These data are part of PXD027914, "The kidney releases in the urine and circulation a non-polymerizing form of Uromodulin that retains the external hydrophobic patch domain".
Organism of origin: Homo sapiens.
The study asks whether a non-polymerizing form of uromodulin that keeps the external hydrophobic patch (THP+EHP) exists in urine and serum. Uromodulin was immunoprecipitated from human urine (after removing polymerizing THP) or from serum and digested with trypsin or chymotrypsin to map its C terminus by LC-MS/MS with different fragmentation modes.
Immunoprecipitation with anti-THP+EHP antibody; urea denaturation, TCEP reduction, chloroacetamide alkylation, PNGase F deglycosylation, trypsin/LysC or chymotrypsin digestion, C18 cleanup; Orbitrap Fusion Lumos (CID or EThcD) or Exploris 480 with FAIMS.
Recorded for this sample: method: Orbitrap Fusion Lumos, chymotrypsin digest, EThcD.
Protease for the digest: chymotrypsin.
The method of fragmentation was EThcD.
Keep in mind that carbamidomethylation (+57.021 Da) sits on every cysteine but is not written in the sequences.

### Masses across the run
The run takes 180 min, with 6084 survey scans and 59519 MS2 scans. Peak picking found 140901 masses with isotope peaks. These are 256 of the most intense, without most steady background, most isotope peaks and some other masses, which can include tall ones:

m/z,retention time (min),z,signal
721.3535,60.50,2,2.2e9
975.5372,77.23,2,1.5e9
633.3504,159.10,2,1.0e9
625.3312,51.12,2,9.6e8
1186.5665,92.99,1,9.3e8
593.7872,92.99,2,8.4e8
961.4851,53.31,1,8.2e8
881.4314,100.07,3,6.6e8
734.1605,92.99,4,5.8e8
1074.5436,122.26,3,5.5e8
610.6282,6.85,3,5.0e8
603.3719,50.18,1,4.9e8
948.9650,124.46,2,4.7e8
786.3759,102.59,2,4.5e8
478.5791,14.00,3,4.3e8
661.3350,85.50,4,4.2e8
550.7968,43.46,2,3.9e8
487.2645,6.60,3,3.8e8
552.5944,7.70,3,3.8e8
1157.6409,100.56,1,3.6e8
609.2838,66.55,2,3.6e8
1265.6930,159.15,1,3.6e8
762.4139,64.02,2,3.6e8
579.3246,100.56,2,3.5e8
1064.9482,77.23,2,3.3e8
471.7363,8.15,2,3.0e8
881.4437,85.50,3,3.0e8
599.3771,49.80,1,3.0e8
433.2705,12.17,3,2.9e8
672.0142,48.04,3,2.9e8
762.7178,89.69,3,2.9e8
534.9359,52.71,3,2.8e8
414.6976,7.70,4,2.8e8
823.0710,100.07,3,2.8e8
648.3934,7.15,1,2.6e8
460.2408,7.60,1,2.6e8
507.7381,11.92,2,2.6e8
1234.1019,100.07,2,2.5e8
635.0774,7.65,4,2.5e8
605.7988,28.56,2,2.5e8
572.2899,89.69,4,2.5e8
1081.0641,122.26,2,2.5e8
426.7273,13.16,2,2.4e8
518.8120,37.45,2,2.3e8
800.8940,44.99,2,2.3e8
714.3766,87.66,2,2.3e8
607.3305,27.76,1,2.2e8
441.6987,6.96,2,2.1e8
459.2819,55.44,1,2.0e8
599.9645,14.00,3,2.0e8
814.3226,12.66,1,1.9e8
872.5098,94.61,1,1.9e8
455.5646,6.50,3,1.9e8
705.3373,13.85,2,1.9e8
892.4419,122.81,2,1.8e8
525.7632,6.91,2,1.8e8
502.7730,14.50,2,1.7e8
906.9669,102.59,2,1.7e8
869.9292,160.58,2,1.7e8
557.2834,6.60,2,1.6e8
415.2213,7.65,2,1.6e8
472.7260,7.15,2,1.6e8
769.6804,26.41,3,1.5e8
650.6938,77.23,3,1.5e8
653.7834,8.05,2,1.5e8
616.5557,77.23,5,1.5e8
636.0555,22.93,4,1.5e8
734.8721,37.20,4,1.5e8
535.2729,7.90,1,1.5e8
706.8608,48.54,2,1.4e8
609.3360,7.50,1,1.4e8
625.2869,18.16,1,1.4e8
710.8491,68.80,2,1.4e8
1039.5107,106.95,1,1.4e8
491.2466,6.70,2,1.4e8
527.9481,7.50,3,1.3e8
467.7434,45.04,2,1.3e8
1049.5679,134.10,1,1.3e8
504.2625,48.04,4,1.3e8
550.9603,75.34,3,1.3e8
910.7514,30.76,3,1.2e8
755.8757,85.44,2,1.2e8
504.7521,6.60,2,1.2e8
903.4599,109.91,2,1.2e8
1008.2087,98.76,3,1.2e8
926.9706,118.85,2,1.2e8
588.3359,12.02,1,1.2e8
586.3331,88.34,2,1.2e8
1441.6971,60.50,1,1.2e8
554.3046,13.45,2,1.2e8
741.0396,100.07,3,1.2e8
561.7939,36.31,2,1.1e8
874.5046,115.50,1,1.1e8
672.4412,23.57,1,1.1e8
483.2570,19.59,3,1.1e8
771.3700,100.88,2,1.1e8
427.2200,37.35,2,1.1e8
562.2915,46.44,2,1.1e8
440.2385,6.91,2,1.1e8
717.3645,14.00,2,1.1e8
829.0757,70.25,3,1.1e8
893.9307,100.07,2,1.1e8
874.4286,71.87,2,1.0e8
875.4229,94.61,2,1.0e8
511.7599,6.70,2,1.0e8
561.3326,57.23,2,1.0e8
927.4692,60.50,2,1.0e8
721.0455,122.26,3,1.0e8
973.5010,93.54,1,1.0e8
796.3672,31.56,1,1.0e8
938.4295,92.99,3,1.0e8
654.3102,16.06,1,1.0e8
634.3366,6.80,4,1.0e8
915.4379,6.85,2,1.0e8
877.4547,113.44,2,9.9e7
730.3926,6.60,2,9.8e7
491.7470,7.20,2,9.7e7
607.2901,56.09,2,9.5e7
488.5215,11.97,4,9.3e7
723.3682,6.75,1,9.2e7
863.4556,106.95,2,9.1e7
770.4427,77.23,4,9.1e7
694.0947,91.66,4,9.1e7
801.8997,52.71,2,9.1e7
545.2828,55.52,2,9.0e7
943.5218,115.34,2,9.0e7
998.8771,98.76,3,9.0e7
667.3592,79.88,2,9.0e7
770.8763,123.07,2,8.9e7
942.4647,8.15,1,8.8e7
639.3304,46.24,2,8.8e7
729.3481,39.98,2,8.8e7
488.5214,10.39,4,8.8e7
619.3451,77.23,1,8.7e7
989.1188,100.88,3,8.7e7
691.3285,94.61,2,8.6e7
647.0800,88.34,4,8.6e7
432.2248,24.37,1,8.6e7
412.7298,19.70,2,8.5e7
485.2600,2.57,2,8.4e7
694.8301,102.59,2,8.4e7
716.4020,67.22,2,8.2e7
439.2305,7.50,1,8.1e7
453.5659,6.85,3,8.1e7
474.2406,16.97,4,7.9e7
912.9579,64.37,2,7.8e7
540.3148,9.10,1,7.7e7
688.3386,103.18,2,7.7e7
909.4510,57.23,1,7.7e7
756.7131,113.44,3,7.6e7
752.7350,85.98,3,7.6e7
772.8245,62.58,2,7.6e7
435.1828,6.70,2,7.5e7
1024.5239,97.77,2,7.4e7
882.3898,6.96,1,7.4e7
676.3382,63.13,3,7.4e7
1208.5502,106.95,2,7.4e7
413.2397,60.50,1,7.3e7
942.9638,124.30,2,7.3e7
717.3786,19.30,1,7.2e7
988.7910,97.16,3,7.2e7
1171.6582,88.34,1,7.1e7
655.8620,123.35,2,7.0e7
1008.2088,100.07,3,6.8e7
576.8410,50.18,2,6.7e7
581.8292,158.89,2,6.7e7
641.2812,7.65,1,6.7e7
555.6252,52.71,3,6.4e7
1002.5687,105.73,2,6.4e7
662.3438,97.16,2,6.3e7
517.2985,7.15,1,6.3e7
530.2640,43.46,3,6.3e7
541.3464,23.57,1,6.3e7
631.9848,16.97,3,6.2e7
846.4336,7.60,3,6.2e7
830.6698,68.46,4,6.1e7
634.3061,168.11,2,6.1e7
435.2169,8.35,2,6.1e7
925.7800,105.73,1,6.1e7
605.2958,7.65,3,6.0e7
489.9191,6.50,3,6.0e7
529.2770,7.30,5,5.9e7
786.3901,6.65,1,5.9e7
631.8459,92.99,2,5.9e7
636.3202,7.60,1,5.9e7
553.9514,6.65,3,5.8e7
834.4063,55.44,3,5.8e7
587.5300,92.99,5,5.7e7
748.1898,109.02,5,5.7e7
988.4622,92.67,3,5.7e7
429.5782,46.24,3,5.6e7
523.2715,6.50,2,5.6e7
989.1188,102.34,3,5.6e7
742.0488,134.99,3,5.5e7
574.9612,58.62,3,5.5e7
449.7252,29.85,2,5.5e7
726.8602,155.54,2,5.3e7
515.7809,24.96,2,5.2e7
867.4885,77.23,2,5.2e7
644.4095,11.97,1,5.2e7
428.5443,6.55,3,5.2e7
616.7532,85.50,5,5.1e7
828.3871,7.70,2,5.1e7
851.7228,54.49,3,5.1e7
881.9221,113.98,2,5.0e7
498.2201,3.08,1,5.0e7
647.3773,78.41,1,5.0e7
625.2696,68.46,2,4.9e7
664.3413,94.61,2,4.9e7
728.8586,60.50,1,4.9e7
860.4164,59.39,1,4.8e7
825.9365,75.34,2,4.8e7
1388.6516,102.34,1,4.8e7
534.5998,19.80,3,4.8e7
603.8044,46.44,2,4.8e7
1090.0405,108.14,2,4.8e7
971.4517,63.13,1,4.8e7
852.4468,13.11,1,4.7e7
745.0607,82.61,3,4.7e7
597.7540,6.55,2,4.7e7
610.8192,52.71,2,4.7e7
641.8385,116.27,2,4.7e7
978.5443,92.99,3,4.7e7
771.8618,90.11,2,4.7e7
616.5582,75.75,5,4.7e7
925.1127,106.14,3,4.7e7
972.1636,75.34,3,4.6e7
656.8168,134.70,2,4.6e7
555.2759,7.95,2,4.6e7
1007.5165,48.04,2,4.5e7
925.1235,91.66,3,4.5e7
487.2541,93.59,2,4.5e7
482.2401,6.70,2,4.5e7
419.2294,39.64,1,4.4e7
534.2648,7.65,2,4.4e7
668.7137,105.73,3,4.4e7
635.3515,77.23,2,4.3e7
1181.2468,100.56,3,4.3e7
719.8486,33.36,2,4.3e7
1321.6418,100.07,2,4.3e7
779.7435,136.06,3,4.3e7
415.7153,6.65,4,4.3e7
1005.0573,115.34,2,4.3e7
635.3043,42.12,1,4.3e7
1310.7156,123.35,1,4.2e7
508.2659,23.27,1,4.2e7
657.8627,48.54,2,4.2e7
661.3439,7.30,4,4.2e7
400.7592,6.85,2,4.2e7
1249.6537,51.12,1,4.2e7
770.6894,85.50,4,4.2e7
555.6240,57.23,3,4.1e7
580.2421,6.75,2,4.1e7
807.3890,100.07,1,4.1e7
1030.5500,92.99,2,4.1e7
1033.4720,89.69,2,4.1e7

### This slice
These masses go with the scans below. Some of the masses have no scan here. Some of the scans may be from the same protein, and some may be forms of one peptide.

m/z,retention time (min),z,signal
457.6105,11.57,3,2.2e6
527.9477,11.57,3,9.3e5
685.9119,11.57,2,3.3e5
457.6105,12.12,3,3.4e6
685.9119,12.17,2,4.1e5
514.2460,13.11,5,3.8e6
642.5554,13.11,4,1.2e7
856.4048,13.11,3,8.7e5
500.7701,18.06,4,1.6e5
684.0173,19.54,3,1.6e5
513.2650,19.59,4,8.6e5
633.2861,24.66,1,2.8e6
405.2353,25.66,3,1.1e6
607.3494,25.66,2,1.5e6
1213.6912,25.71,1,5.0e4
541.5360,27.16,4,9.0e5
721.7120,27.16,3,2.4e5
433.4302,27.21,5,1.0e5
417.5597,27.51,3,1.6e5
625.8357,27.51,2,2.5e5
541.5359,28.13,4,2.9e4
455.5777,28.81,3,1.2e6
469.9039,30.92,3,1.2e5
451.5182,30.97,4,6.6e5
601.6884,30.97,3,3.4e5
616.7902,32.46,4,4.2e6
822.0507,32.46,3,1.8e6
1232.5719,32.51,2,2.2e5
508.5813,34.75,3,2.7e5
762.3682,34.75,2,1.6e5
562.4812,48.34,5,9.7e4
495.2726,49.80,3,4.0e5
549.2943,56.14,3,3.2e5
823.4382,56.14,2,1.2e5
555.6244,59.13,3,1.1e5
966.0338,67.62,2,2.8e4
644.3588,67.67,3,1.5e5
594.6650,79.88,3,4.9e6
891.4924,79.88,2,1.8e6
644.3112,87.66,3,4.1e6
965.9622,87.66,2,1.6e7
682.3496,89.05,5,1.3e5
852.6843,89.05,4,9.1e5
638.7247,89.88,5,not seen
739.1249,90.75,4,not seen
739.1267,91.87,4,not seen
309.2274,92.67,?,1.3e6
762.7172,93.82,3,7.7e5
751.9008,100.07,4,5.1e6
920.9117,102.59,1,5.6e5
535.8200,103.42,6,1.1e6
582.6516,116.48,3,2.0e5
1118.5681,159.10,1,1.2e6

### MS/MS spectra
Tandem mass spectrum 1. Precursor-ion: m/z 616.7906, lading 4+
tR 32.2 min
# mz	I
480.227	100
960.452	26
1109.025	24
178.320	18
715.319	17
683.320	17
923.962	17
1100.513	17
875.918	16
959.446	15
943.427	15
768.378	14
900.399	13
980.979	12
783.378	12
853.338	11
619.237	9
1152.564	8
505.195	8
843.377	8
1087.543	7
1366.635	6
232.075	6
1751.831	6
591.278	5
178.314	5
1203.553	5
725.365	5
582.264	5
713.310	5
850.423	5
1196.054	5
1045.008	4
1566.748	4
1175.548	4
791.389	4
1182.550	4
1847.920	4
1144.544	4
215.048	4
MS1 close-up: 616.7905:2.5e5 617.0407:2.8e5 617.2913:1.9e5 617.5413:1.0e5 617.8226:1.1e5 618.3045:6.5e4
Call: ACEVTHQGLSSPVTKSFNRGEC
Conf.: confident
Identified fragments:
  232.075 b2
  505.195 z4
  591.278 z10^2
  619.237 z5
  683.320 z12^2
  715.319 c6
  725.365 c20^3
  768.378 c21^3
  783.378 z14^2
  791.389 y14^2
  843.377 c7
  850.423 c16^2
  853.338 z7
  875.918 z16^2
  900.399 c8
  923.962 c17^2
  980.979 c18^2
  1087.543 c20^2
  1100.513 c10
  1109.025 z20^2
  1182.550 z10+H
  1366.635 b13
  1566.748 z14+H
  1751.831 z16+H

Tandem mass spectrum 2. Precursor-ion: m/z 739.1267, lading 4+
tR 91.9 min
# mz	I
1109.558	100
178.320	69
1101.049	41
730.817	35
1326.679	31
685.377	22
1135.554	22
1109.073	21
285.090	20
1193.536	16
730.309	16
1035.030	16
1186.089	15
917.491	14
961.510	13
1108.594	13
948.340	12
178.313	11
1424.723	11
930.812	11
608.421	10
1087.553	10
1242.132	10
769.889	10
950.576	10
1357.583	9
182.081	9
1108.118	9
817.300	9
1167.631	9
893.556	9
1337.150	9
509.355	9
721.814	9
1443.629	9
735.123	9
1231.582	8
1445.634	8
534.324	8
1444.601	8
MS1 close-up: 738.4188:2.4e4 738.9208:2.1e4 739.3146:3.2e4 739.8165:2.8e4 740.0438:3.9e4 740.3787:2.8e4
Call: KHLIVTPSGCGEQNMIGMTPTVIAVHY
Conf.: probable
Identified fragments:
  182.081 y1
  509.355 c4
  608.421 c5
  685.377 z6
  769.889 c14^2
  893.556 c8
  950.576 c9
  1135.554 c21^2
  1167.631 c11
  1231.582 y23^2
  1326.679 c25^2
  1424.723 c13

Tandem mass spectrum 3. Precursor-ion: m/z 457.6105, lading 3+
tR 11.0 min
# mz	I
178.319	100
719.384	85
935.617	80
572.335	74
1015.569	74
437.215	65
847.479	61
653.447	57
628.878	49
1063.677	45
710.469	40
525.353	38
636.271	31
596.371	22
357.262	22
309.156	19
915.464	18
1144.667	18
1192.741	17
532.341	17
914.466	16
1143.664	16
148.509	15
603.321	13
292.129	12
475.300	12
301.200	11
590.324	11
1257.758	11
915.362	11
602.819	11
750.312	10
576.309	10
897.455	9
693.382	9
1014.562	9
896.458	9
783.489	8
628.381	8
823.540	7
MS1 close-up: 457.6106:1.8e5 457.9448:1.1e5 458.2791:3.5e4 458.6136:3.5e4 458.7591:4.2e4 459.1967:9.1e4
Call: YQQKPGKAPKLL
Conf.: confident
Identified fragments:
  292.129 b2
  309.156 c2
  357.262 z3
  437.215 c3
  525.353 z5
  532.341 z10^2
  572.335 c10^2
  596.371 z11^2
  628.878 c11^2
  653.447 z6
  710.469 z7
  719.384 c6
  823.540 y8
  847.479 c7
  935.617 z9
  1014.562 c9-H
  1015.569 c9
  1063.677 z10
  1143.664 c10
  1144.667 c10 M+1
  1192.741 z11+H

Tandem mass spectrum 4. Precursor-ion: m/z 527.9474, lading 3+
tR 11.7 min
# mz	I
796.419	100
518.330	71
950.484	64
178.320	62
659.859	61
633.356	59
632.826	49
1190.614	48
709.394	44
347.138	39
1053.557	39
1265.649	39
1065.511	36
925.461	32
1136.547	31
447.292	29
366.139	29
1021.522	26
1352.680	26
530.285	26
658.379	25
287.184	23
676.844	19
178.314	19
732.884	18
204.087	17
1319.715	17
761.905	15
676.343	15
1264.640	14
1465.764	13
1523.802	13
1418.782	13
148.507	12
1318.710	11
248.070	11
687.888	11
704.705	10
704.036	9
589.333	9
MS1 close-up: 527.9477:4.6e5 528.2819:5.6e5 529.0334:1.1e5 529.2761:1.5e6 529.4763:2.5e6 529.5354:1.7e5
Call: TLSKADYEKHKVY
Conf.: confident
Identified fragments:
  447.292 c4
  518.330 c5
  530.285 z4
  632.826 z10^2
  633.356 c6
  658.379 z5
  659.859 c11^2
  676.343 z11^2
  676.844 z11^2 M+1
  709.394 c12^2
  732.884 z12^2
  796.419 c7
  925.461 c8
  950.484 z7
  1053.557 c9
  1065.511 z8
  1136.547 z9
  1190.614 c10
  1264.640 z10
  1265.649 z10+H
  1318.710 c11
  1319.715 c11 M+1
  1352.680 z11+H
  1465.764 z12+H

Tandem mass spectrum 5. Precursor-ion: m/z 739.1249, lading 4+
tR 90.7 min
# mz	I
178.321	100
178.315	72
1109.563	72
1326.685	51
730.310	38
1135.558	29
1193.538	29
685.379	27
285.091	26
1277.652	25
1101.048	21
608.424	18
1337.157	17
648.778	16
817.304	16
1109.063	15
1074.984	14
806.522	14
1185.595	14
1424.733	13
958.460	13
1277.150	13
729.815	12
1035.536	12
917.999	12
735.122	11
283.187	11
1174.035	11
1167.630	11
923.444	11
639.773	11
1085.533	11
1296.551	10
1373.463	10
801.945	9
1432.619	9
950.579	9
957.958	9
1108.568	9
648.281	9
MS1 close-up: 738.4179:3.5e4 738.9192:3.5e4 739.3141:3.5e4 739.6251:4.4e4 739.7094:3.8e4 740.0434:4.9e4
Same precursor as scan 2. The peaks in common include scan 2's c5, c9, c11, c13, c21^2, c25^2 and z6.
Call: KHLIVTPSGCGEQNMIGMTPTVIAVHY
Conf.: probable
Identified fragments:
  283.187 c2
  608.424 c5
  685.379 z6
  806.522 c7
  950.579 c9
  1074.984 z20^2
  1135.558 c21^2
  1167.630 c11
  1174.035 z22^2
  1277.150 c24^2
  1277.652 c24^2 M+1
  1326.685 c25^2
  1424.733 c13

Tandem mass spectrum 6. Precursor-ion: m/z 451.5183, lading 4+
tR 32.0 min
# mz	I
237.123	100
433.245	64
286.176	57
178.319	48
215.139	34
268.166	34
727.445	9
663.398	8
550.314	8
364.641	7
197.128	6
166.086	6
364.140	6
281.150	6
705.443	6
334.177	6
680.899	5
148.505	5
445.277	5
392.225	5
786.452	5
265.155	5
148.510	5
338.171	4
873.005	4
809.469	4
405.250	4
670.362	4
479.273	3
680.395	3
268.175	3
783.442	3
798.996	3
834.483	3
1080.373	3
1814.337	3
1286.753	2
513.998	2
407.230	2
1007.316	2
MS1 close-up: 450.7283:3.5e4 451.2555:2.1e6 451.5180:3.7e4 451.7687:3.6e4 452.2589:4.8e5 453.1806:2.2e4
Call: GLEKRQGALELIKKGY
Conf.: probable
Identified fragments:
  445.277 c4
  479.273 z4
  550.314 c10^2
  663.398 c12^2
  680.395 z12^2
  680.899 z12^2 M+1
  705.443 z6
  727.445 c13^2
  786.452 c7
  834.483 z7

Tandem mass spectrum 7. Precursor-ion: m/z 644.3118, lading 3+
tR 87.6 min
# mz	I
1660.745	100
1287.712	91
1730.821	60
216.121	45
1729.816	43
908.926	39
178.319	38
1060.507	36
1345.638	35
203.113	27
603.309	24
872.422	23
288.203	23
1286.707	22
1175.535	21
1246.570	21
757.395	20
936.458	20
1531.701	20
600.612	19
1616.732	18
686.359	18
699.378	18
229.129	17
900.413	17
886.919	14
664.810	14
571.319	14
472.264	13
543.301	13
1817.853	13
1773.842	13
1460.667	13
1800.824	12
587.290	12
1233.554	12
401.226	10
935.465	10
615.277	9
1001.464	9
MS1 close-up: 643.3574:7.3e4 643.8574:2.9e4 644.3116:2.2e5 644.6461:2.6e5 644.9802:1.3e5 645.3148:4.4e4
Call: QGTPVAQMTEDAVDAERL
Conf.: confident
Identified fragments:
  203.113 c2
  288.203 y2
  401.226 z3
  472.264 z4
  571.319 c6
  587.290 z5
  603.309 y5
  686.359 z6
  699.378 c7
  757.395 z7
  872.422 z8
  900.413 b17^2
  908.926 c17^2
  1001.464 z9
  1060.507 c10
  1175.535 c11
  1233.554 z11
  1246.570 c12
  1345.638 c13
  1460.667 c14
  1531.701 c15
  1660.745 c16
  1729.816 z16
  1730.821 z16+H

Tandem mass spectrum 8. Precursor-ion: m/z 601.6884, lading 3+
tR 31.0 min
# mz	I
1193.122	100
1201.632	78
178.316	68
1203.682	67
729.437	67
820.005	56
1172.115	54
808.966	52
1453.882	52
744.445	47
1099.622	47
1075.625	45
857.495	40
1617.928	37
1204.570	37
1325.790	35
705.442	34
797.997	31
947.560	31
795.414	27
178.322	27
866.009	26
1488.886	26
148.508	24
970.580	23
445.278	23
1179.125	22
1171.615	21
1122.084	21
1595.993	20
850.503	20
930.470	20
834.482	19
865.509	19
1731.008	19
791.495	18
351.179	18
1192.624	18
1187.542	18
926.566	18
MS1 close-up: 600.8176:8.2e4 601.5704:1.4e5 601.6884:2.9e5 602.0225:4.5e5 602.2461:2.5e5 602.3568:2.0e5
The same neutral mass as scan 6, at another charge. Shared peaks include scan 6's c4, z6 and z7.
Call: GLEKRQGALELIKKGY
Conf.: confident
Identified fragments:
  351.179 z3
  445.278 c4
  705.442 z6
  729.437 c6
  744.445 z13^2
  791.495 c14^2
  808.966 z14^2
  820.005 c15^2
  834.482 z7
  850.503 y7
  857.495 c8
  865.509 z15^2
  866.009 z15^2 M+1
  947.560 z8
  970.580 c9
  1075.625 z10
  1099.622 c10
  1203.682 z11
  1325.790 c12
  1453.882 c13
  1488.886 z13+H
  1617.928 z14+H
  1731.008 z15+H

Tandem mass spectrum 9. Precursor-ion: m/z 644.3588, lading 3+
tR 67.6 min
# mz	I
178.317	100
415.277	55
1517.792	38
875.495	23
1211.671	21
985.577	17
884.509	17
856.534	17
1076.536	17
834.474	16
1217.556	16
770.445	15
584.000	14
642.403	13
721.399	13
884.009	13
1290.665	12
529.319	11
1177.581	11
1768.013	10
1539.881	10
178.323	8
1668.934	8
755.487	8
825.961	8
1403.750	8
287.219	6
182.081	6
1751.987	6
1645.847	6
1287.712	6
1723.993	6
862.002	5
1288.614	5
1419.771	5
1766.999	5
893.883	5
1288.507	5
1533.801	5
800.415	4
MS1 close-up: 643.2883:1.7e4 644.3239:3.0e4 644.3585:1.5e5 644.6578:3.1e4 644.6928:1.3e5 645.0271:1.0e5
Call: RIQNILTEEPKVTQVY
Conf.: confident
Identified fragments:
  182.081 y1
  287.219 c2
  415.277 c3
  529.319 c4
  642.403 c5
  721.399 z6
  755.487 c6
  770.445 c13^2
  825.961 b14^2
  834.474 y7
  856.534 c7
  875.495 b15^2
  884.009 c15^2
  884.509 c15^2 M+1
  985.577 c8
  1076.536 z9
  1177.581 z10
  1211.671 c10
  1290.665 z11
  1403.750 z12
  1419.771 y12
  1517.792 z13
  1533.801 y13
  1539.881 c13
  1645.847 z14
  1766.999 c15
  1768.013 c15 M+1

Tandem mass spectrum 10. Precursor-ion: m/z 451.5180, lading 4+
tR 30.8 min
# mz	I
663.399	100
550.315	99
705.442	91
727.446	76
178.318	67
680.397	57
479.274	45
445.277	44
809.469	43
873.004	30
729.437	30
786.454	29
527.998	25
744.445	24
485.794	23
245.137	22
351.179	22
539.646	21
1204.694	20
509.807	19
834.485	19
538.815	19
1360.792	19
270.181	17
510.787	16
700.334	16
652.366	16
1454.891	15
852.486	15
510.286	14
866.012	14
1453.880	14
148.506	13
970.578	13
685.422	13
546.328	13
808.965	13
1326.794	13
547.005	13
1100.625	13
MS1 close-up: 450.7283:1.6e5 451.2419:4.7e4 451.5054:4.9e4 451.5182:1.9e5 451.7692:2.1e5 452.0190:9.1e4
Same neutral mass as scan 8, at another charge and at about the same time. Shared peaks include that scan's c6, c9, c13, z3, z6, z7, z13^2 and z14^2.
Call: GLEKRQGALELIKKGY
Conf.: confident
Identified fragments:
  351.179 z3
  445.277 c4
  479.274 z4
  485.794 c9^2
  509.807 z9^2
  527.998 c14^3
  539.646 z14^3
  546.328 y10^2
  547.005 c15^3
  550.315 c10^2
  663.399 c12^2
  680.397 z12^2
  705.442 z6
  727.446 c13^2
  729.437 c6
  744.445 z13^2
  786.454 c7
  808.965 z14^2
  834.485 z7
  970.578 c9
  1204.694 z11+H
  1360.792 z12+H
  1453.880 c13
  1454.891 c13 M+1

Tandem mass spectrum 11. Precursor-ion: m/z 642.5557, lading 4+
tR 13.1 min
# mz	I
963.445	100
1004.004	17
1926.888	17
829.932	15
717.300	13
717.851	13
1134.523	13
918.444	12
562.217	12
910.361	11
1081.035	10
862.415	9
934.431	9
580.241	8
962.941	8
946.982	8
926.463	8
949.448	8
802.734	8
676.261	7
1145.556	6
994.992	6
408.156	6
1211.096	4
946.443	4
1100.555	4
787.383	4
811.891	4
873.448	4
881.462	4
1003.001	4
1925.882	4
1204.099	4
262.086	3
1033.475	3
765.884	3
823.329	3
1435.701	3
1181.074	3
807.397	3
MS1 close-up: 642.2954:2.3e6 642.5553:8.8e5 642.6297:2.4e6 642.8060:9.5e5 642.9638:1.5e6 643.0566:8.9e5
Call: TCEATHKTSTSPIVKSFNRNEC
Conf.: confident
Identified fragments:
  262.086 b2
  408.156 c3
  562.217 z4
  580.241 c5
  676.261 z5
  717.300 c6
  717.851 z12^2
  765.884 c14^2
  802.734 c21^3
  811.891 z14^2
  823.329 z6
  829.932 c15^2
  862.415 z15^2
  873.448 c16^2
  910.361 z7
  926.463 z16^2
  946.443 c8
  946.982 c17^2
  994.992 z17^2
  1003.001 y17^2
  1004.004 c18^2
  1033.475 c9
  1081.035 z19^2
  1134.523 c10
  1145.556 z20^2
  1435.701 z12+H

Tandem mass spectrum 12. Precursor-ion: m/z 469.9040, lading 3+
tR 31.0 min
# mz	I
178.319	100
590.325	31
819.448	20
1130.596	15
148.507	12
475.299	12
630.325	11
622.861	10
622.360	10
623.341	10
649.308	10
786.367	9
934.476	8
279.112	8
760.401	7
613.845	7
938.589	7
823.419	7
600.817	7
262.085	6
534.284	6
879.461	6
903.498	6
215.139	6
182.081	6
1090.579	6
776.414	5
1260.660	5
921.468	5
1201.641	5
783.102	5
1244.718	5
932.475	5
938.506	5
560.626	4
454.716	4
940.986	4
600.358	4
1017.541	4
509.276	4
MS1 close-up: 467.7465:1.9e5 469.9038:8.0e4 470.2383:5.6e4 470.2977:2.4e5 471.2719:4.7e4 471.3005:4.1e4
Call: TCRVDHRGIFF
Conf.: probable
Identified fragments:
  262.085 b2
  279.112 c2
  454.716 b7-NH3^2
  534.284 c4
  623.341 z5
  630.325 c10^2
  649.308 c5
  760.401 z6
  776.414 y6
  786.367 c6
  1130.596 z9

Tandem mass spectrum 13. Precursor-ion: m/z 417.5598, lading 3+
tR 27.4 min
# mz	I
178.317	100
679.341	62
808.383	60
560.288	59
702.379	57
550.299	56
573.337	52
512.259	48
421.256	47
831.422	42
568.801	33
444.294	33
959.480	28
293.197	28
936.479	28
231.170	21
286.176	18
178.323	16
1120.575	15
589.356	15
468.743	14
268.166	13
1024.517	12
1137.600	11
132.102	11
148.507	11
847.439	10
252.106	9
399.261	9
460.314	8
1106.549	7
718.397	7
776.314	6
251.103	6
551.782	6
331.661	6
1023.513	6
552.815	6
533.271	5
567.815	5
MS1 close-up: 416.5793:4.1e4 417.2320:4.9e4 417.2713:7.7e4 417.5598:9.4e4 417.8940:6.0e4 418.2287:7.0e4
Call: KFQEEEKSLL
Conf.: confident
Identified fragments:
  132.102 y1
  286.176 y5-H2O^2
  293.197 c2
  331.661 b5^2
  421.256 c3
  444.294 z4
  460.314 y4
  468.743 c7^2
  512.259 c8^2
  533.271 b4
  550.299 c4
  560.288 b9^2
  568.801 c9^2
  573.337 z5
  589.356 y5
  679.341 c5
  702.379 z6
  718.397 y6
  808.383 c6
  831.422 z7
  847.439 y7
  936.479 c7
  959.480 z8
  1023.513 c8
  1106.549 z9

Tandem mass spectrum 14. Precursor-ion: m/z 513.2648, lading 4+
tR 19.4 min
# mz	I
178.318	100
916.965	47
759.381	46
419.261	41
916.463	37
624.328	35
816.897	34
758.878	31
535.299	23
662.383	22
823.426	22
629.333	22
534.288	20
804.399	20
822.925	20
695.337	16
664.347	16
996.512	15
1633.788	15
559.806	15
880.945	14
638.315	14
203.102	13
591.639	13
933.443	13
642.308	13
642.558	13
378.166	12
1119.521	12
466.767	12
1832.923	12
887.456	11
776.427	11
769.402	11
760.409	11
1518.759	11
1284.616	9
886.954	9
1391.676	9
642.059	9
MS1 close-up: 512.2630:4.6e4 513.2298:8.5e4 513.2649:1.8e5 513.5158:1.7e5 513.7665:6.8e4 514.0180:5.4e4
Call: TTAKDKNRWEDPGKQLY
Conf.: confident
Identified fragments:
  203.102 b2
  419.261 c4
  466.767 c8^2
  534.288 c5
  535.299 z4
  559.806 c9^2
  591.639 c15^3
  624.328 c10^2
  629.333 c16^3
  638.315 z10^2
  662.383 c6
  695.337 z11^2
  758.878 c13^2
  759.381 z12^2
  776.427 c7
  804.399 z7
  816.897 z13^2
  822.925 c14^2
  823.426 c14^2 M+1
  880.945 z14^2
  886.954 c15^2
  887.456 c15^2 M+1
  916.463 z15^2
  916.965 z15^2 M+1
  933.443 z8
  1119.521 z9
  1518.759 z12+H
  1633.788 z13+H
  1832.923 z15+H

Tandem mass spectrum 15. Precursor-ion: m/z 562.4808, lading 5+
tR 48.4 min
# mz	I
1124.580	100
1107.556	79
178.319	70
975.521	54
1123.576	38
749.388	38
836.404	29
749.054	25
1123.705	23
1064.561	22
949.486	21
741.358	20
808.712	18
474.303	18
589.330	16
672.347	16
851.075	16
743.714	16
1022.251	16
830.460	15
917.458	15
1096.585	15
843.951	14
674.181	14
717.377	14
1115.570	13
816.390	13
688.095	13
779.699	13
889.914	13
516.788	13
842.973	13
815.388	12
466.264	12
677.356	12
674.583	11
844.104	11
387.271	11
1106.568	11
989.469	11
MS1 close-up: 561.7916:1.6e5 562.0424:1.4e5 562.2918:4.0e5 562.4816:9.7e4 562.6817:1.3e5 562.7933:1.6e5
Call: IQKSDDKVTLEERLDKACEPGVDY
Conf.: probable
Identified fragments:
  387.271 c3
  466.264 c8^2
  474.303 c4
  516.788 c9^2
  589.330 c5
  851.075 z22^3
  989.469 z17^2

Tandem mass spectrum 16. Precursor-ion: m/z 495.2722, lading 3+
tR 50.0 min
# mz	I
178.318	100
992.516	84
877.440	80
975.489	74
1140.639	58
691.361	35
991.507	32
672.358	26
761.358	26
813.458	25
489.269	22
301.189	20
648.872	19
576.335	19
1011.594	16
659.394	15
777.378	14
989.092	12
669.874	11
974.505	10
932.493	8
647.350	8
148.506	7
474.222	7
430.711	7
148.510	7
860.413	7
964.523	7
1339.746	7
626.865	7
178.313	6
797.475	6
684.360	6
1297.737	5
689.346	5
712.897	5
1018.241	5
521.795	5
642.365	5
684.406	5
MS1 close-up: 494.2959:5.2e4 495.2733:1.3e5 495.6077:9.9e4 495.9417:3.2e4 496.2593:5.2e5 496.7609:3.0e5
Call: EAQLTPRVVERW
Conf.: confident
Identified fragments:
  474.222 z3
  489.269 precursor-H2O^3
  521.795 y8^2
  642.365 y10^2
  648.872 c11^2
  669.874 z11^2
  672.358 z5
  813.458 c7
  1011.594 c9
  1140.639 c10
  1339.746 z11+H

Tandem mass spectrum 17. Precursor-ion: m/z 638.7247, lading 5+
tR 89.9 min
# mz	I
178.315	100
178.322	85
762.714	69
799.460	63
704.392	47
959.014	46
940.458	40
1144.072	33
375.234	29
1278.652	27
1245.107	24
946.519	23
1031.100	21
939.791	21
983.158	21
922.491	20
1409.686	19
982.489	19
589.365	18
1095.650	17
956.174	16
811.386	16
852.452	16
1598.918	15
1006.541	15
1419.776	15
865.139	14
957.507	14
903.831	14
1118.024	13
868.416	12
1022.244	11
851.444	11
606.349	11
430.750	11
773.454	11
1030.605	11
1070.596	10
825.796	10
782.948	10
Call: TQKTIDRLAGKPTHVNVSVVMAEVDGTCY
Conf.: unlikely
Close rivals: QTKTIDRLAGKPTHVNVSVVMAEVDGTCY - unlikely
These differ by one swap of neighbours.
Identified fragments (best match):
  375.234 c3
  430.750 c7^2
  589.365 c5
  704.392 c6
  782.948 c14^2

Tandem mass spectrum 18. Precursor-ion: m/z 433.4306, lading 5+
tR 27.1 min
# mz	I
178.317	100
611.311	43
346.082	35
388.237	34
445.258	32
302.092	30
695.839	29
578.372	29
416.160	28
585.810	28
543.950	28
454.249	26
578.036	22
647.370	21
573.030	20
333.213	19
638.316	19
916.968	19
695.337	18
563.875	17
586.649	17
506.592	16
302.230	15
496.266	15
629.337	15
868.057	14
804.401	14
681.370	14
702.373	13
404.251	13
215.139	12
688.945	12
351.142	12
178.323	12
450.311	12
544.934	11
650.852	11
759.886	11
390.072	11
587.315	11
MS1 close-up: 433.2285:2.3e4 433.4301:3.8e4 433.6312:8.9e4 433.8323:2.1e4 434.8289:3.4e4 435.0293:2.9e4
Against scan 14, this peptide measures about 113.09 Da heavier. Shared peaks include that scan's z7, z10^2 and z11^2. Shifted by that mass, divided by the ion's charge: scan 14's c5 to 647.370 (c6 here), c15^3 to 629.337 (c16^3 here).
Call: LTTAKDKNRWEDPGKQLY
Conf.: confident
Identified fragments:
  215.139 b2
  333.213 c3
  388.237 c7^2
  404.251 c4
  445.258 c8^2
  454.249 c11^3
  506.592 z12^3
  543.950 c14^3
  544.934 z13^3
  586.649 c15^3
  611.311 z15^3
  629.337 c16^3
  638.316 z10^2
  647.370 c6
  695.337 z11^2
  695.839 z11^2 M+1
  804.401 z7

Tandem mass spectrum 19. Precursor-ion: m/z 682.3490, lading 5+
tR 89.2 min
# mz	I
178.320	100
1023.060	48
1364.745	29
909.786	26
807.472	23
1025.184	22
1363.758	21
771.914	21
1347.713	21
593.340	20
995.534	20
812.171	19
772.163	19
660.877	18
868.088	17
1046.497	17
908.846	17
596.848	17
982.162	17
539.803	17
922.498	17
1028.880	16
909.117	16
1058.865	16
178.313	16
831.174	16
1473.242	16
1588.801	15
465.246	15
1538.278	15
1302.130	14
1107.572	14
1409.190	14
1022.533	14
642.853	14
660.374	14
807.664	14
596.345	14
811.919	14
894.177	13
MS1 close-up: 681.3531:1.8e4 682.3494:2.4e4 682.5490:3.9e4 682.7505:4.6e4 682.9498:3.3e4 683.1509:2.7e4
Call: AFTQKTIDRLAGKPTHVNVSVVMAEVDGTCY
Conf.: probable
Identified fragments:
  465.246 c4
  539.803 c9^2
  593.340 c5
  596.345 c10^2
  596.848 c10^2 M+1
  642.853 b12-H2O^2
  660.374 c12^2
  660.877 c12^2 M+1
  807.472 c7
  868.088 z24^3
  922.498 c8
  982.162 z27^3
  1347.713 b25^2

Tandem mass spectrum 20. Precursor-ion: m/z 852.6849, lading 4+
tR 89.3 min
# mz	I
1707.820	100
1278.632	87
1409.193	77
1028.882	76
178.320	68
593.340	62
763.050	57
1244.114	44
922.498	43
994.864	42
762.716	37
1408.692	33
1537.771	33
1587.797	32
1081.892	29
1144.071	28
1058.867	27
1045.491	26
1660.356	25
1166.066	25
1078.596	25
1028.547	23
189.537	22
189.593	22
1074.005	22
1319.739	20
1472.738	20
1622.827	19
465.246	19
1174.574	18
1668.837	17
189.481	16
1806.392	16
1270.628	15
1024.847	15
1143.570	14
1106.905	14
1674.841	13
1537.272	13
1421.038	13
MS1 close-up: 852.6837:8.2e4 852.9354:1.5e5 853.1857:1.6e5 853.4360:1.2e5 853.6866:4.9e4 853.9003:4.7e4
Same neutral mass as scan 19, at another charge and at about the same time. Recurring here: that scan's c4, c5 and c8.
Call: AFTQKTIDRLAGKPTHVNVSVVMAEVDGTCY
Conf.: probable
Identified fragments:
  465.246 c4
  593.340 c5
  922.498 c8
  994.864 c28^3
  1024.847 z28^3
  1028.547 c29^3
  1028.882 c29^3 M+1
  1045.491 z19^2
  1074.005 z20^2
  1078.596 c9
  1081.892 c30^3
  1166.066 z22^2
  1244.114 z23^2
  1319.739 c12
  1408.692 z26^2
  1409.193 z26^2 M+1
  1472.738 z27^2
  1668.837 y30^2

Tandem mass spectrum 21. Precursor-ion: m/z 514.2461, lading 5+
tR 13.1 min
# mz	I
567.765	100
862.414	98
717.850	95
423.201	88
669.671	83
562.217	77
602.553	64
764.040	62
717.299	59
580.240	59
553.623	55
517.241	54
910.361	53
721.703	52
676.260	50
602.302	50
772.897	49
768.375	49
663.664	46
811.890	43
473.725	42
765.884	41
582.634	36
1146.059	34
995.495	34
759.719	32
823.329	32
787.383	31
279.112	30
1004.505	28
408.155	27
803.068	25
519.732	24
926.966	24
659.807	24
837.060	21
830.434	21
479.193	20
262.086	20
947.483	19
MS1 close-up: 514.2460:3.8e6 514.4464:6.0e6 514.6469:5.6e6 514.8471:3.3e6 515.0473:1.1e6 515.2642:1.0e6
The same neutral mass as scan 11, in a different charge state and at about the same time. Recurring here: that scan's c14^2, z4, z5, z6, z7, z12^2, z14^2 and z15^2.
Call: TCEATHKTSTSPIVKSFNRNEC
Conf.: confident
Identified fragments:
  262.086 b2
  279.112 c2
  408.155 c3
  423.201 c7^2
  473.725 c8^2
  479.193 c4
  517.241 c9^2
  519.732 z8^2
  553.623 c15^3
  562.217 z4
  567.765 c10^2
  580.240 c5
  582.634 c16^3
  659.807 c12^2
  663.664 z17^3
  669.671 c18^3
  676.260 z5
  717.299 c6
  717.850 z12^2
  721.703 c19^3
  759.719 c20^3
  764.040 z20^3
  765.884 c14^2
  768.375 z13^2
  811.890 z14^2
  823.329 z6
  862.414 z15^2
  910.361 z7
  995.495 b18^2

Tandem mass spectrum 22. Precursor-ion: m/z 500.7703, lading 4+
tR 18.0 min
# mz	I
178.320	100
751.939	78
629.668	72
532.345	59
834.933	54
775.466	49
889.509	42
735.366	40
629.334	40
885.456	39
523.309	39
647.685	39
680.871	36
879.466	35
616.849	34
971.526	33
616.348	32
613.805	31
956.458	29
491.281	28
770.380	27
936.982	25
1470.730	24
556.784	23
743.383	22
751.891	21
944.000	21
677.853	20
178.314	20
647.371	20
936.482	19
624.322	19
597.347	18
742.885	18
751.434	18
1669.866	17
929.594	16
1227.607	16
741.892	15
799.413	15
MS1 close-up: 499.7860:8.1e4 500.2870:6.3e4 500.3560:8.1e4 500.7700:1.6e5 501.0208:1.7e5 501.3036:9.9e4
Compared with scan 18, the neutral mass is about 163.06 Da lighter. The peaks in common include scan 18's c6 and c16^3. Shifted by that mass, divided by the ion's charge: scan 18's z10^2 to 556.784 (z9^2 here), z11^2 to 613.805 (z10^2 here).
Call: LTTAKDKNRWEDPGKQL
Conf.: confident
Identified fragments:
  523.309 c9^2
  532.345 c5
  556.784 z9^2
  613.805 z10^2
  616.348 c10^2
  616.849 c10^2 M+1
  624.322 z16^3
  629.334 c16^3
  629.668 y16^3
  647.371 c6
  677.853 z11^2
  680.871 c11^2
  735.366 z12^2
  743.383 y12^2
  770.380 z7
  775.466 c7
  799.413 z13^2
  834.933 z14^2
  879.466 c15^2
  885.456 z15^2
  889.509 c8
  956.458 z8
  1227.607 z10+H
  1470.730 z12+H
  1669.866 z14+H

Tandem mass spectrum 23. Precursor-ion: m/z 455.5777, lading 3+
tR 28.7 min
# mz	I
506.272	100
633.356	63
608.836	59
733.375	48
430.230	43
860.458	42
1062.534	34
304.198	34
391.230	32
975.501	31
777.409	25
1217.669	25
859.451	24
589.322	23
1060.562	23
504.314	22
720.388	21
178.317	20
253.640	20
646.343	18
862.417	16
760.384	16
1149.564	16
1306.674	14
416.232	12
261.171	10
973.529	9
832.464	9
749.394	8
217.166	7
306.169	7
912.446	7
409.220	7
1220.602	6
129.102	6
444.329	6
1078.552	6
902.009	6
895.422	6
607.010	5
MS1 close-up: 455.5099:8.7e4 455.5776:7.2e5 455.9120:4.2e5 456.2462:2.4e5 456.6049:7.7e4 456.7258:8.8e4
Call: KASSLESGVPSRF
Conf.: confident
Identified fragments:
  217.166 c2
  253.640 y4^2
  304.198 c3
  306.169 z2
  391.230 c4
  409.220 y3
  430.230 b9^2
  504.314 c5
  506.272 y4
  589.322 z5
  608.836 c12^2
  633.356 c6
  646.343 z6
  720.388 c7
  733.375 z7
  749.394 y7
  760.384 b8
  777.409 c8
  859.451 b9
  862.417 z8
  973.529 c10
  975.501 z9
  1060.562 c11
  1062.534 z10
  1078.552 y10
  1149.564 z11
  1220.602 z12

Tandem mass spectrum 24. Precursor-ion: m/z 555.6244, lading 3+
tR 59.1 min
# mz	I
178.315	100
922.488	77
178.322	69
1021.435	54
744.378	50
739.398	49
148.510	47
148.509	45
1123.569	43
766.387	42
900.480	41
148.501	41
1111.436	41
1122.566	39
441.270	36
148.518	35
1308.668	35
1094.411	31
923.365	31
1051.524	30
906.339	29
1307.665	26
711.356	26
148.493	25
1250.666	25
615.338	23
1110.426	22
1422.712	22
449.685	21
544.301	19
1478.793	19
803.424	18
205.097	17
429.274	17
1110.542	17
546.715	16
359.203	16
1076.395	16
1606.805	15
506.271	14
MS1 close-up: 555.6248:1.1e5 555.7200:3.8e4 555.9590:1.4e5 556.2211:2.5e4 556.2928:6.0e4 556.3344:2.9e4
Call: LNNFYPREAKVQW
Conf.: confident
Identified fragments:
  205.097 y1
  359.203 c3
  506.271 c4
  544.301 z4
  615.338 z5
  711.356 z11^2
  739.398 c12^2
  744.378 z6
  766.387 c6
  900.480 z7
  922.488 c7
  1051.524 c8
  1122.566 c9
  1123.569 c9 M+1
  1250.666 c10
  1307.665 z10
  1308.668 z10+H
  1422.712 z11+H

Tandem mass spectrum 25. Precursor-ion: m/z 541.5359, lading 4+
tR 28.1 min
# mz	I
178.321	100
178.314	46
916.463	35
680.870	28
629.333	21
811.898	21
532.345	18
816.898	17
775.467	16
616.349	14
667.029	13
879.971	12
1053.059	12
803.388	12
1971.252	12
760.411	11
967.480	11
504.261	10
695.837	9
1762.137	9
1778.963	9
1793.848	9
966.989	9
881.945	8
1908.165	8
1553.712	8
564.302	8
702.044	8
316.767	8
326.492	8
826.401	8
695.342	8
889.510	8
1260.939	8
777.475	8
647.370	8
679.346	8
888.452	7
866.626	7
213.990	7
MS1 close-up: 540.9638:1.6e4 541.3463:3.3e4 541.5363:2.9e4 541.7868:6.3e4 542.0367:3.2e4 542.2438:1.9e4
The same neutral mass as scan 18, at another charge. Recurring here: that scan's c6, c16^3 and z11^2.
Call: LTTAKDKNRWEDPGKQLY
Conf.: confident
Identified fragments:
  532.345 c5
  616.349 c10^2
  629.333 c16^3
  647.370 c6
  667.029 c17^3
  680.870 c11^2
  695.342 z11^2
  775.467 c7
  803.388 y7-NH3
  816.898 z13^2
  889.510 c8
  916.463 z15^2
  966.989 z16^2

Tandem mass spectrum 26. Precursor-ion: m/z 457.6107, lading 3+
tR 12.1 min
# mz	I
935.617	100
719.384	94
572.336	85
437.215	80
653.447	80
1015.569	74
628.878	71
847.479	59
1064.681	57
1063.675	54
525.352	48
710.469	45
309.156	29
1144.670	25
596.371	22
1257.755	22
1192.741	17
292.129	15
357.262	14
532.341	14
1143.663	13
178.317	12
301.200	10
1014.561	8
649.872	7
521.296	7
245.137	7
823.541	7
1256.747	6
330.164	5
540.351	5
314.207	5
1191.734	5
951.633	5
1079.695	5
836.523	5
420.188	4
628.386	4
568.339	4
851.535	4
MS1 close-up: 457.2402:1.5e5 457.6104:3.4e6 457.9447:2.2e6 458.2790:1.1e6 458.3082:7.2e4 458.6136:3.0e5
Same precursor as scan 3. Shared peaks include that scan's z3, z5, z6, z7, z9, z10, z10^2 and z11^2.
Call: YQQKPGKAPKLL
Conf.: confident
Identified fragments:
  292.129 b2
  309.156 c2
  357.262 z3
  420.188 b3
  437.215 c3
  525.352 z5
  532.341 z10^2
  540.351 y10^2
  572.336 c10^2
  596.371 z11^2
  628.878 c11^2
  653.447 z6
  710.469 z7
  719.384 c6
  823.541 y8
  847.479 c7
  935.617 z9
  951.633 y9
  1014.561 c9-H
  1015.569 c9
  1063.675 z10
  1064.681 z10+H
  1079.695 y10
  1143.663 c10
  1191.734 z11
  1192.741 z11+H
  1256.747 c11

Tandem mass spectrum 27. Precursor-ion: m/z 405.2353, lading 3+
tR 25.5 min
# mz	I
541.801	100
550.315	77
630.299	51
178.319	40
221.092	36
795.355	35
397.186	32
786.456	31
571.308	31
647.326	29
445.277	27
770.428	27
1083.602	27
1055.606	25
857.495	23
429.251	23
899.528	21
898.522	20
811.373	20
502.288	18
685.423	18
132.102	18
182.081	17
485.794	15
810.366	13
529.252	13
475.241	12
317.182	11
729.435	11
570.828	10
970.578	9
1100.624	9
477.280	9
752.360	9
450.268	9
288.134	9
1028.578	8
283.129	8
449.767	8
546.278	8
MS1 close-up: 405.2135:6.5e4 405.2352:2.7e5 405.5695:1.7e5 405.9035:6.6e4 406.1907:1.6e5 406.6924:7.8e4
Against scan 10, this peptide measures about 589.36 Da lighter. The peaks in common include scan 10's c4, c6, c9, c9^2 and c10^2. Shifted by that mass, divided by the ion's charge: that scan's z13^2 to 449.767 (z8^2 here).
Call: GLEKRQGALEL
Conf.: confident
Identified fragments:
  132.102 y1
  317.182 c3
  429.251 z4
  445.277 c4
  449.767 z8^2
  450.268 z8^2 M+1
  477.280 b9^2
  485.794 c9^2
  502.288 y5
  541.801 b10^2
  550.315 c10^2
  570.828 z10^2
  729.435 c6
  770.428 z7
  857.495 c8
  898.522 z8
  899.528 z8+H
  970.578 c9
  1028.578 z9+H

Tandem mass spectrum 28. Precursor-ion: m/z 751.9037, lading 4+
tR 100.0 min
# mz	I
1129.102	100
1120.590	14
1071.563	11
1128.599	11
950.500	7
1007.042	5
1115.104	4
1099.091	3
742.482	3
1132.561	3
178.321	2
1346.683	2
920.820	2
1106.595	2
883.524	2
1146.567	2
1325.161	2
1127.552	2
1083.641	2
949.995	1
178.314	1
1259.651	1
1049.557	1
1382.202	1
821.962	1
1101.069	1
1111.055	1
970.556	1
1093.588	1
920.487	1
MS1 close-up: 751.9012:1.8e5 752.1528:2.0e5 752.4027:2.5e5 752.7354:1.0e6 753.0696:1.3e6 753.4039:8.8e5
Call: LILEKQKPDGVFQEDAPVIHQEMIGGL
Conf.: possible
Identified fragments:
  742.482 c6
  821.962 c14^2
  920.487 b24^3
  920.820 b24^3 M+1
  1132.561 z21^2
  1259.651 y23-H2O^2
  1325.161 z24^2

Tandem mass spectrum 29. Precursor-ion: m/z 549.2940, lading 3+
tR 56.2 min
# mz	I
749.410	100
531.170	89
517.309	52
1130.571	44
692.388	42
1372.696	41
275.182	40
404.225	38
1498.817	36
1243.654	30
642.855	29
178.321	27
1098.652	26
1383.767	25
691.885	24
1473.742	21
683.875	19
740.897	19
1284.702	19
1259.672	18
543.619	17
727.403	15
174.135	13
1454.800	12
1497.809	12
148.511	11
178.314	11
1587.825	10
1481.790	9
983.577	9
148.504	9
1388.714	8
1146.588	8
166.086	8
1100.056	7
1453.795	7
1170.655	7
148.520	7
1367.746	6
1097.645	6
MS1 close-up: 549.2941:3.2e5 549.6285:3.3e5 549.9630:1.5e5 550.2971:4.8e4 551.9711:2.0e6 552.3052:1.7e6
Call: RTELRPGETLNVNF
Conf.: confident
Identified fragments:
  166.086 y1
  174.135 c1
  275.182 c2
  404.225 c3
  517.309 c4
  543.619 precursor-NH3^3
  642.855 c11^2
  683.875 b12^2
  692.388 c12^2
  740.897 b13^2
  749.410 c13^2
  1130.571 z10
  1146.588 y10
  1170.655 c10
  1243.654 z11
  1259.672 y11
  1284.702 c11
  1372.696 z12
  1383.767 c12
  1388.714 y12
  1473.742 z13
  1497.809 c13

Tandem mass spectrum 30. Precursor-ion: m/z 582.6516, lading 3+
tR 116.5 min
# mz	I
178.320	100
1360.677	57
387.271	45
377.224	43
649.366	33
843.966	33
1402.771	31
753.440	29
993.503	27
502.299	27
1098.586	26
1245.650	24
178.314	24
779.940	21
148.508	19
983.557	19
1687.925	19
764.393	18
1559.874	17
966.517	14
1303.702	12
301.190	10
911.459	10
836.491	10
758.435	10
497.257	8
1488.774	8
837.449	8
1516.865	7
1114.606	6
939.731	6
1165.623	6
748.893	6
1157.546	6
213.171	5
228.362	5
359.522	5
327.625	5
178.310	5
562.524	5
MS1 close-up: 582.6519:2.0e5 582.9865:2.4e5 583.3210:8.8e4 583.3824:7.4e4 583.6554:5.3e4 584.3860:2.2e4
Call: QLKDFDFVPPVVRW
Conf.: confident
Identified fragments:
  377.224 y6^2
  387.271 c3
  497.257 b8^2
  502.299 c4
  649.366 c5
  753.440 y6
  764.393 c6
  779.940 c13^2
  836.491 z7
  911.459 c7
  983.557 z8
  993.503 b8
  1098.586 z9
  1114.606 y9
  1245.650 z10
  1303.702 c11
  1360.677 z11
  1402.771 c12
  1488.774 z12

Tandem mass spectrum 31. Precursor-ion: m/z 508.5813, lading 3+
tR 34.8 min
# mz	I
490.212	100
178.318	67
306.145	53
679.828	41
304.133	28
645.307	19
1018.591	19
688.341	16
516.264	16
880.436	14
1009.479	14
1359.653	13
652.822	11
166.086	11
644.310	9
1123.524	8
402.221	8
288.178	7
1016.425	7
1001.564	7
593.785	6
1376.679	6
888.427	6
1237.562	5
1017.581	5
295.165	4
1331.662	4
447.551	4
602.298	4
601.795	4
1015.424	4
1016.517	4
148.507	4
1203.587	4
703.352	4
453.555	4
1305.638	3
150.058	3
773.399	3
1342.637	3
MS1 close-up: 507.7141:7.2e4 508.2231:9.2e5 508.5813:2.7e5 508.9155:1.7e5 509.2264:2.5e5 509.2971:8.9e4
Call: RNNNEKDMALTAF
Conf.: confident
Identified fragments:
  166.086 y1
  288.178 c2
  402.221 c3
  516.264 c4
  593.785 b10^2
  602.298 c10^2
  644.310 b11^2
  645.307 c5
  652.822 c11^2
  679.828 b12^2
  688.341 c12^2
  773.399 c6
  880.436 z8
  888.427 c7
  1009.479 z9
  1123.524 z10
  1203.587 c10
  1237.562 z11

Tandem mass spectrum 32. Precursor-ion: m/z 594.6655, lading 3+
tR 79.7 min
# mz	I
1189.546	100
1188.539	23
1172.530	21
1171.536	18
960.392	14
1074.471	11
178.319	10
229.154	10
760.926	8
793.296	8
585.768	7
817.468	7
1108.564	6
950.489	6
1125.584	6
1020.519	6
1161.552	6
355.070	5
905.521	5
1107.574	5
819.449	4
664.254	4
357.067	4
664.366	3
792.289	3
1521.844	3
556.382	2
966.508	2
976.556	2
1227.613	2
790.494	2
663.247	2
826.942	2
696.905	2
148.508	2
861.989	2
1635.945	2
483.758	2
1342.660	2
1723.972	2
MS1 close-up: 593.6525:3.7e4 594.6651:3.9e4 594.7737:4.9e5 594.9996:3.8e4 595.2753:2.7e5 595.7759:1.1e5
Call: LLVVNHPDAKSTVELF
Conf.: probable
Identified fragments:
  556.382 c5
  760.926 c14^2
  790.494 c7
  817.468 c15^2
  826.942 z15^2
  905.521 c8
  976.556 c9
  1227.613 z11
  1342.660 z12+H

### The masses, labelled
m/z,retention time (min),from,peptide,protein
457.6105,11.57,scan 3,YQQKPGKAPKLL,Immunoglobulin kappa light chain (P0DOX7) (or a close relative)
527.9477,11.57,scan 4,TLSKADYEKHKVY,Immunoglobulin kappa light chain (P0DOX7) (or a close relative)
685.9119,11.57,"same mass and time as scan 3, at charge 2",YQQKPGKAPKLL,Immunoglobulin kappa light chain (P0DOX7) (or a close relative)
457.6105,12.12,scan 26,YQQKPGKAPKLL,Immunoglobulin kappa light chain (P0DOX7) (or a close relative)
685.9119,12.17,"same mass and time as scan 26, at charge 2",YQQKPGKAPKLL,Immunoglobulin kappa light chain (P0DOX7) (or a close relative)
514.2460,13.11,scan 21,TCEATHKTSTSPIVKSFNRNEC,-
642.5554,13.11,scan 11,TCEATHKTSTSPIVKSFNRNEC,-
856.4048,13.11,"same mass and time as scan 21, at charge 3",TCEATHKTSTSPIVKSFNRNEC,-
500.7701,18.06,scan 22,LTTAKDKNRWEDPGKQL,C3
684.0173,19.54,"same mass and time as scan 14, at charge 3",TTAKDKNRWEDPGKQLY,C3
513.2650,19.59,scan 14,TTAKDKNRWEDPGKQLY,C3
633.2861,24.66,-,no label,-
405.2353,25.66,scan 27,GLEKRQGALEL,C3
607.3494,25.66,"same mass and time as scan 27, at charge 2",GLEKRQGALEL,C3
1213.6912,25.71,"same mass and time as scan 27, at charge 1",GLEKRQGALEL,C3
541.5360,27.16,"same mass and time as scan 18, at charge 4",LTTAKDKNRWEDPGKQLY,C3
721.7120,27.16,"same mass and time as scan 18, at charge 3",LTTAKDKNRWEDPGKQLY,C3
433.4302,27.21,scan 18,LTTAKDKNRWEDPGKQLY,C3
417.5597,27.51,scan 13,KFQEEEKSLL,PON1
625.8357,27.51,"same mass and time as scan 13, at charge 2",KFQEEEKSLL,PON1
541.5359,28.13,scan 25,LTTAKDKNRWEDPGKQLY,C3
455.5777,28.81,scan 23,KASSLESGVPSRF,Immunoglobulin kappa light chain (P0DOX7) (or a close relative)
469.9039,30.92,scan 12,TCRVDHRGIFF,-
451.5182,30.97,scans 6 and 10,GLEKRQGALELIKKGY,C3
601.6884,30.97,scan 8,GLEKRQGALELIKKGY,C3
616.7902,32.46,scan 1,ACEVTHQGLSSPVTKSFNRGEC,Immunoglobulin kappa light chain (P0DOX7) (or a close relative)
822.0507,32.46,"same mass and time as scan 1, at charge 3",ACEVTHQGLSSPVTKSFNRGEC,Immunoglobulin kappa light chain (P0DOX7) (or a close relative)
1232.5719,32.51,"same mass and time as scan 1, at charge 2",ACEVTHQGLSSPVTKSFNRGEC,Immunoglobulin kappa light chain (P0DOX7) (or a close relative)
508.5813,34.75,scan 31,RNNNEKDMALTAF,C3
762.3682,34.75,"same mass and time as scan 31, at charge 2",RNNNEKDMALTAF,C3
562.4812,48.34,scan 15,IQKSDDKVTLEERLDKACEPGVDY,C3
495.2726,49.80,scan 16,EAQLTPRVVERW,SERPIND1
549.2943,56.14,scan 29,RTELRPGETLNVNF,C3
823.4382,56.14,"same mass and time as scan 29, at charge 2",RTELRPGETLNVNF,C3
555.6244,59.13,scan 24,LNNFYPREAKVQW,Immunoglobulin kappa light chain (P0DOX7) (or a close relative)
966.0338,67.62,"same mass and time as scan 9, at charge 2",RIQNILTEEPKVTQVY,PON1
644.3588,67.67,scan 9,RIQNILTEEPKVTQVY,PON1
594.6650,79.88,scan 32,LLVVNHPDAKSTVELF,PON1
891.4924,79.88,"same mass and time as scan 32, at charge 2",LLVVNHPDAKSTVELF,PON1
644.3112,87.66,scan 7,QGTPVAQMTEDAVDAERL,C3
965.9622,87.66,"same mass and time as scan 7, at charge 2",QGTPVAQMTEDAVDAERL,C3
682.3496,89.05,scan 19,AFTQKTIDRLAGKPTHVNVSVVMAEVDGTCY,IGHA1
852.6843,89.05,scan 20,AFTQKTIDRLAGKPTHVNVSVVMAEVDGTCY,IGHA1
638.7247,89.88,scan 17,TQKTIDRLAGKPTHVNVSVVMAEVDGTCY (only a guess),"IGHA1, if the peptide is right"
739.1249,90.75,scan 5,KHLIVTPSGCGEQNMIGMTPTVIAVHY,C3
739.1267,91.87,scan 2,KHLIVTPSGCGEQNMIGMTPTVIAVHY,C3
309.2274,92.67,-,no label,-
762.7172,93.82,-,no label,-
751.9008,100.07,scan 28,LILEKQKPDGVFQEDAPVIHQEMIGGL (uncertain),"C3, if the peptide is right"
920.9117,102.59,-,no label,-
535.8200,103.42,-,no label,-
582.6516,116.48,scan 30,QLKDFDFVPPVVRW,C3
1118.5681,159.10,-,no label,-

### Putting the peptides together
- Scans 1, 3, 4, 23, 24 and 26: 5 peptides of Immunoglobulin kappa light chain (P0DOX7). These scans cover residues 36-47, 50-62, 136-148 and 180-214 of its 214 residues. Each could also come from a close relative.
- Scans 2, 5, 6, 7, 8, 10, 14, 15, 18, 22, 25, 27, 29, 30 and 31: 11 peptides of Complement C3 (C3, P01024). These scans cover residues 462-475, 983-1027, 1038-1053, 1134-1146, 1211-1228, 1242-1255 and 1520-1543 of its 1663 residues. Scan 28 may belong here too.
- Scans 9, 13 and 32: 3 peptides of Serum paraoxonase/arylesterase 1 (PON1, P27169). These scans cover residues 129-154 and 306-321 of its 355 residues.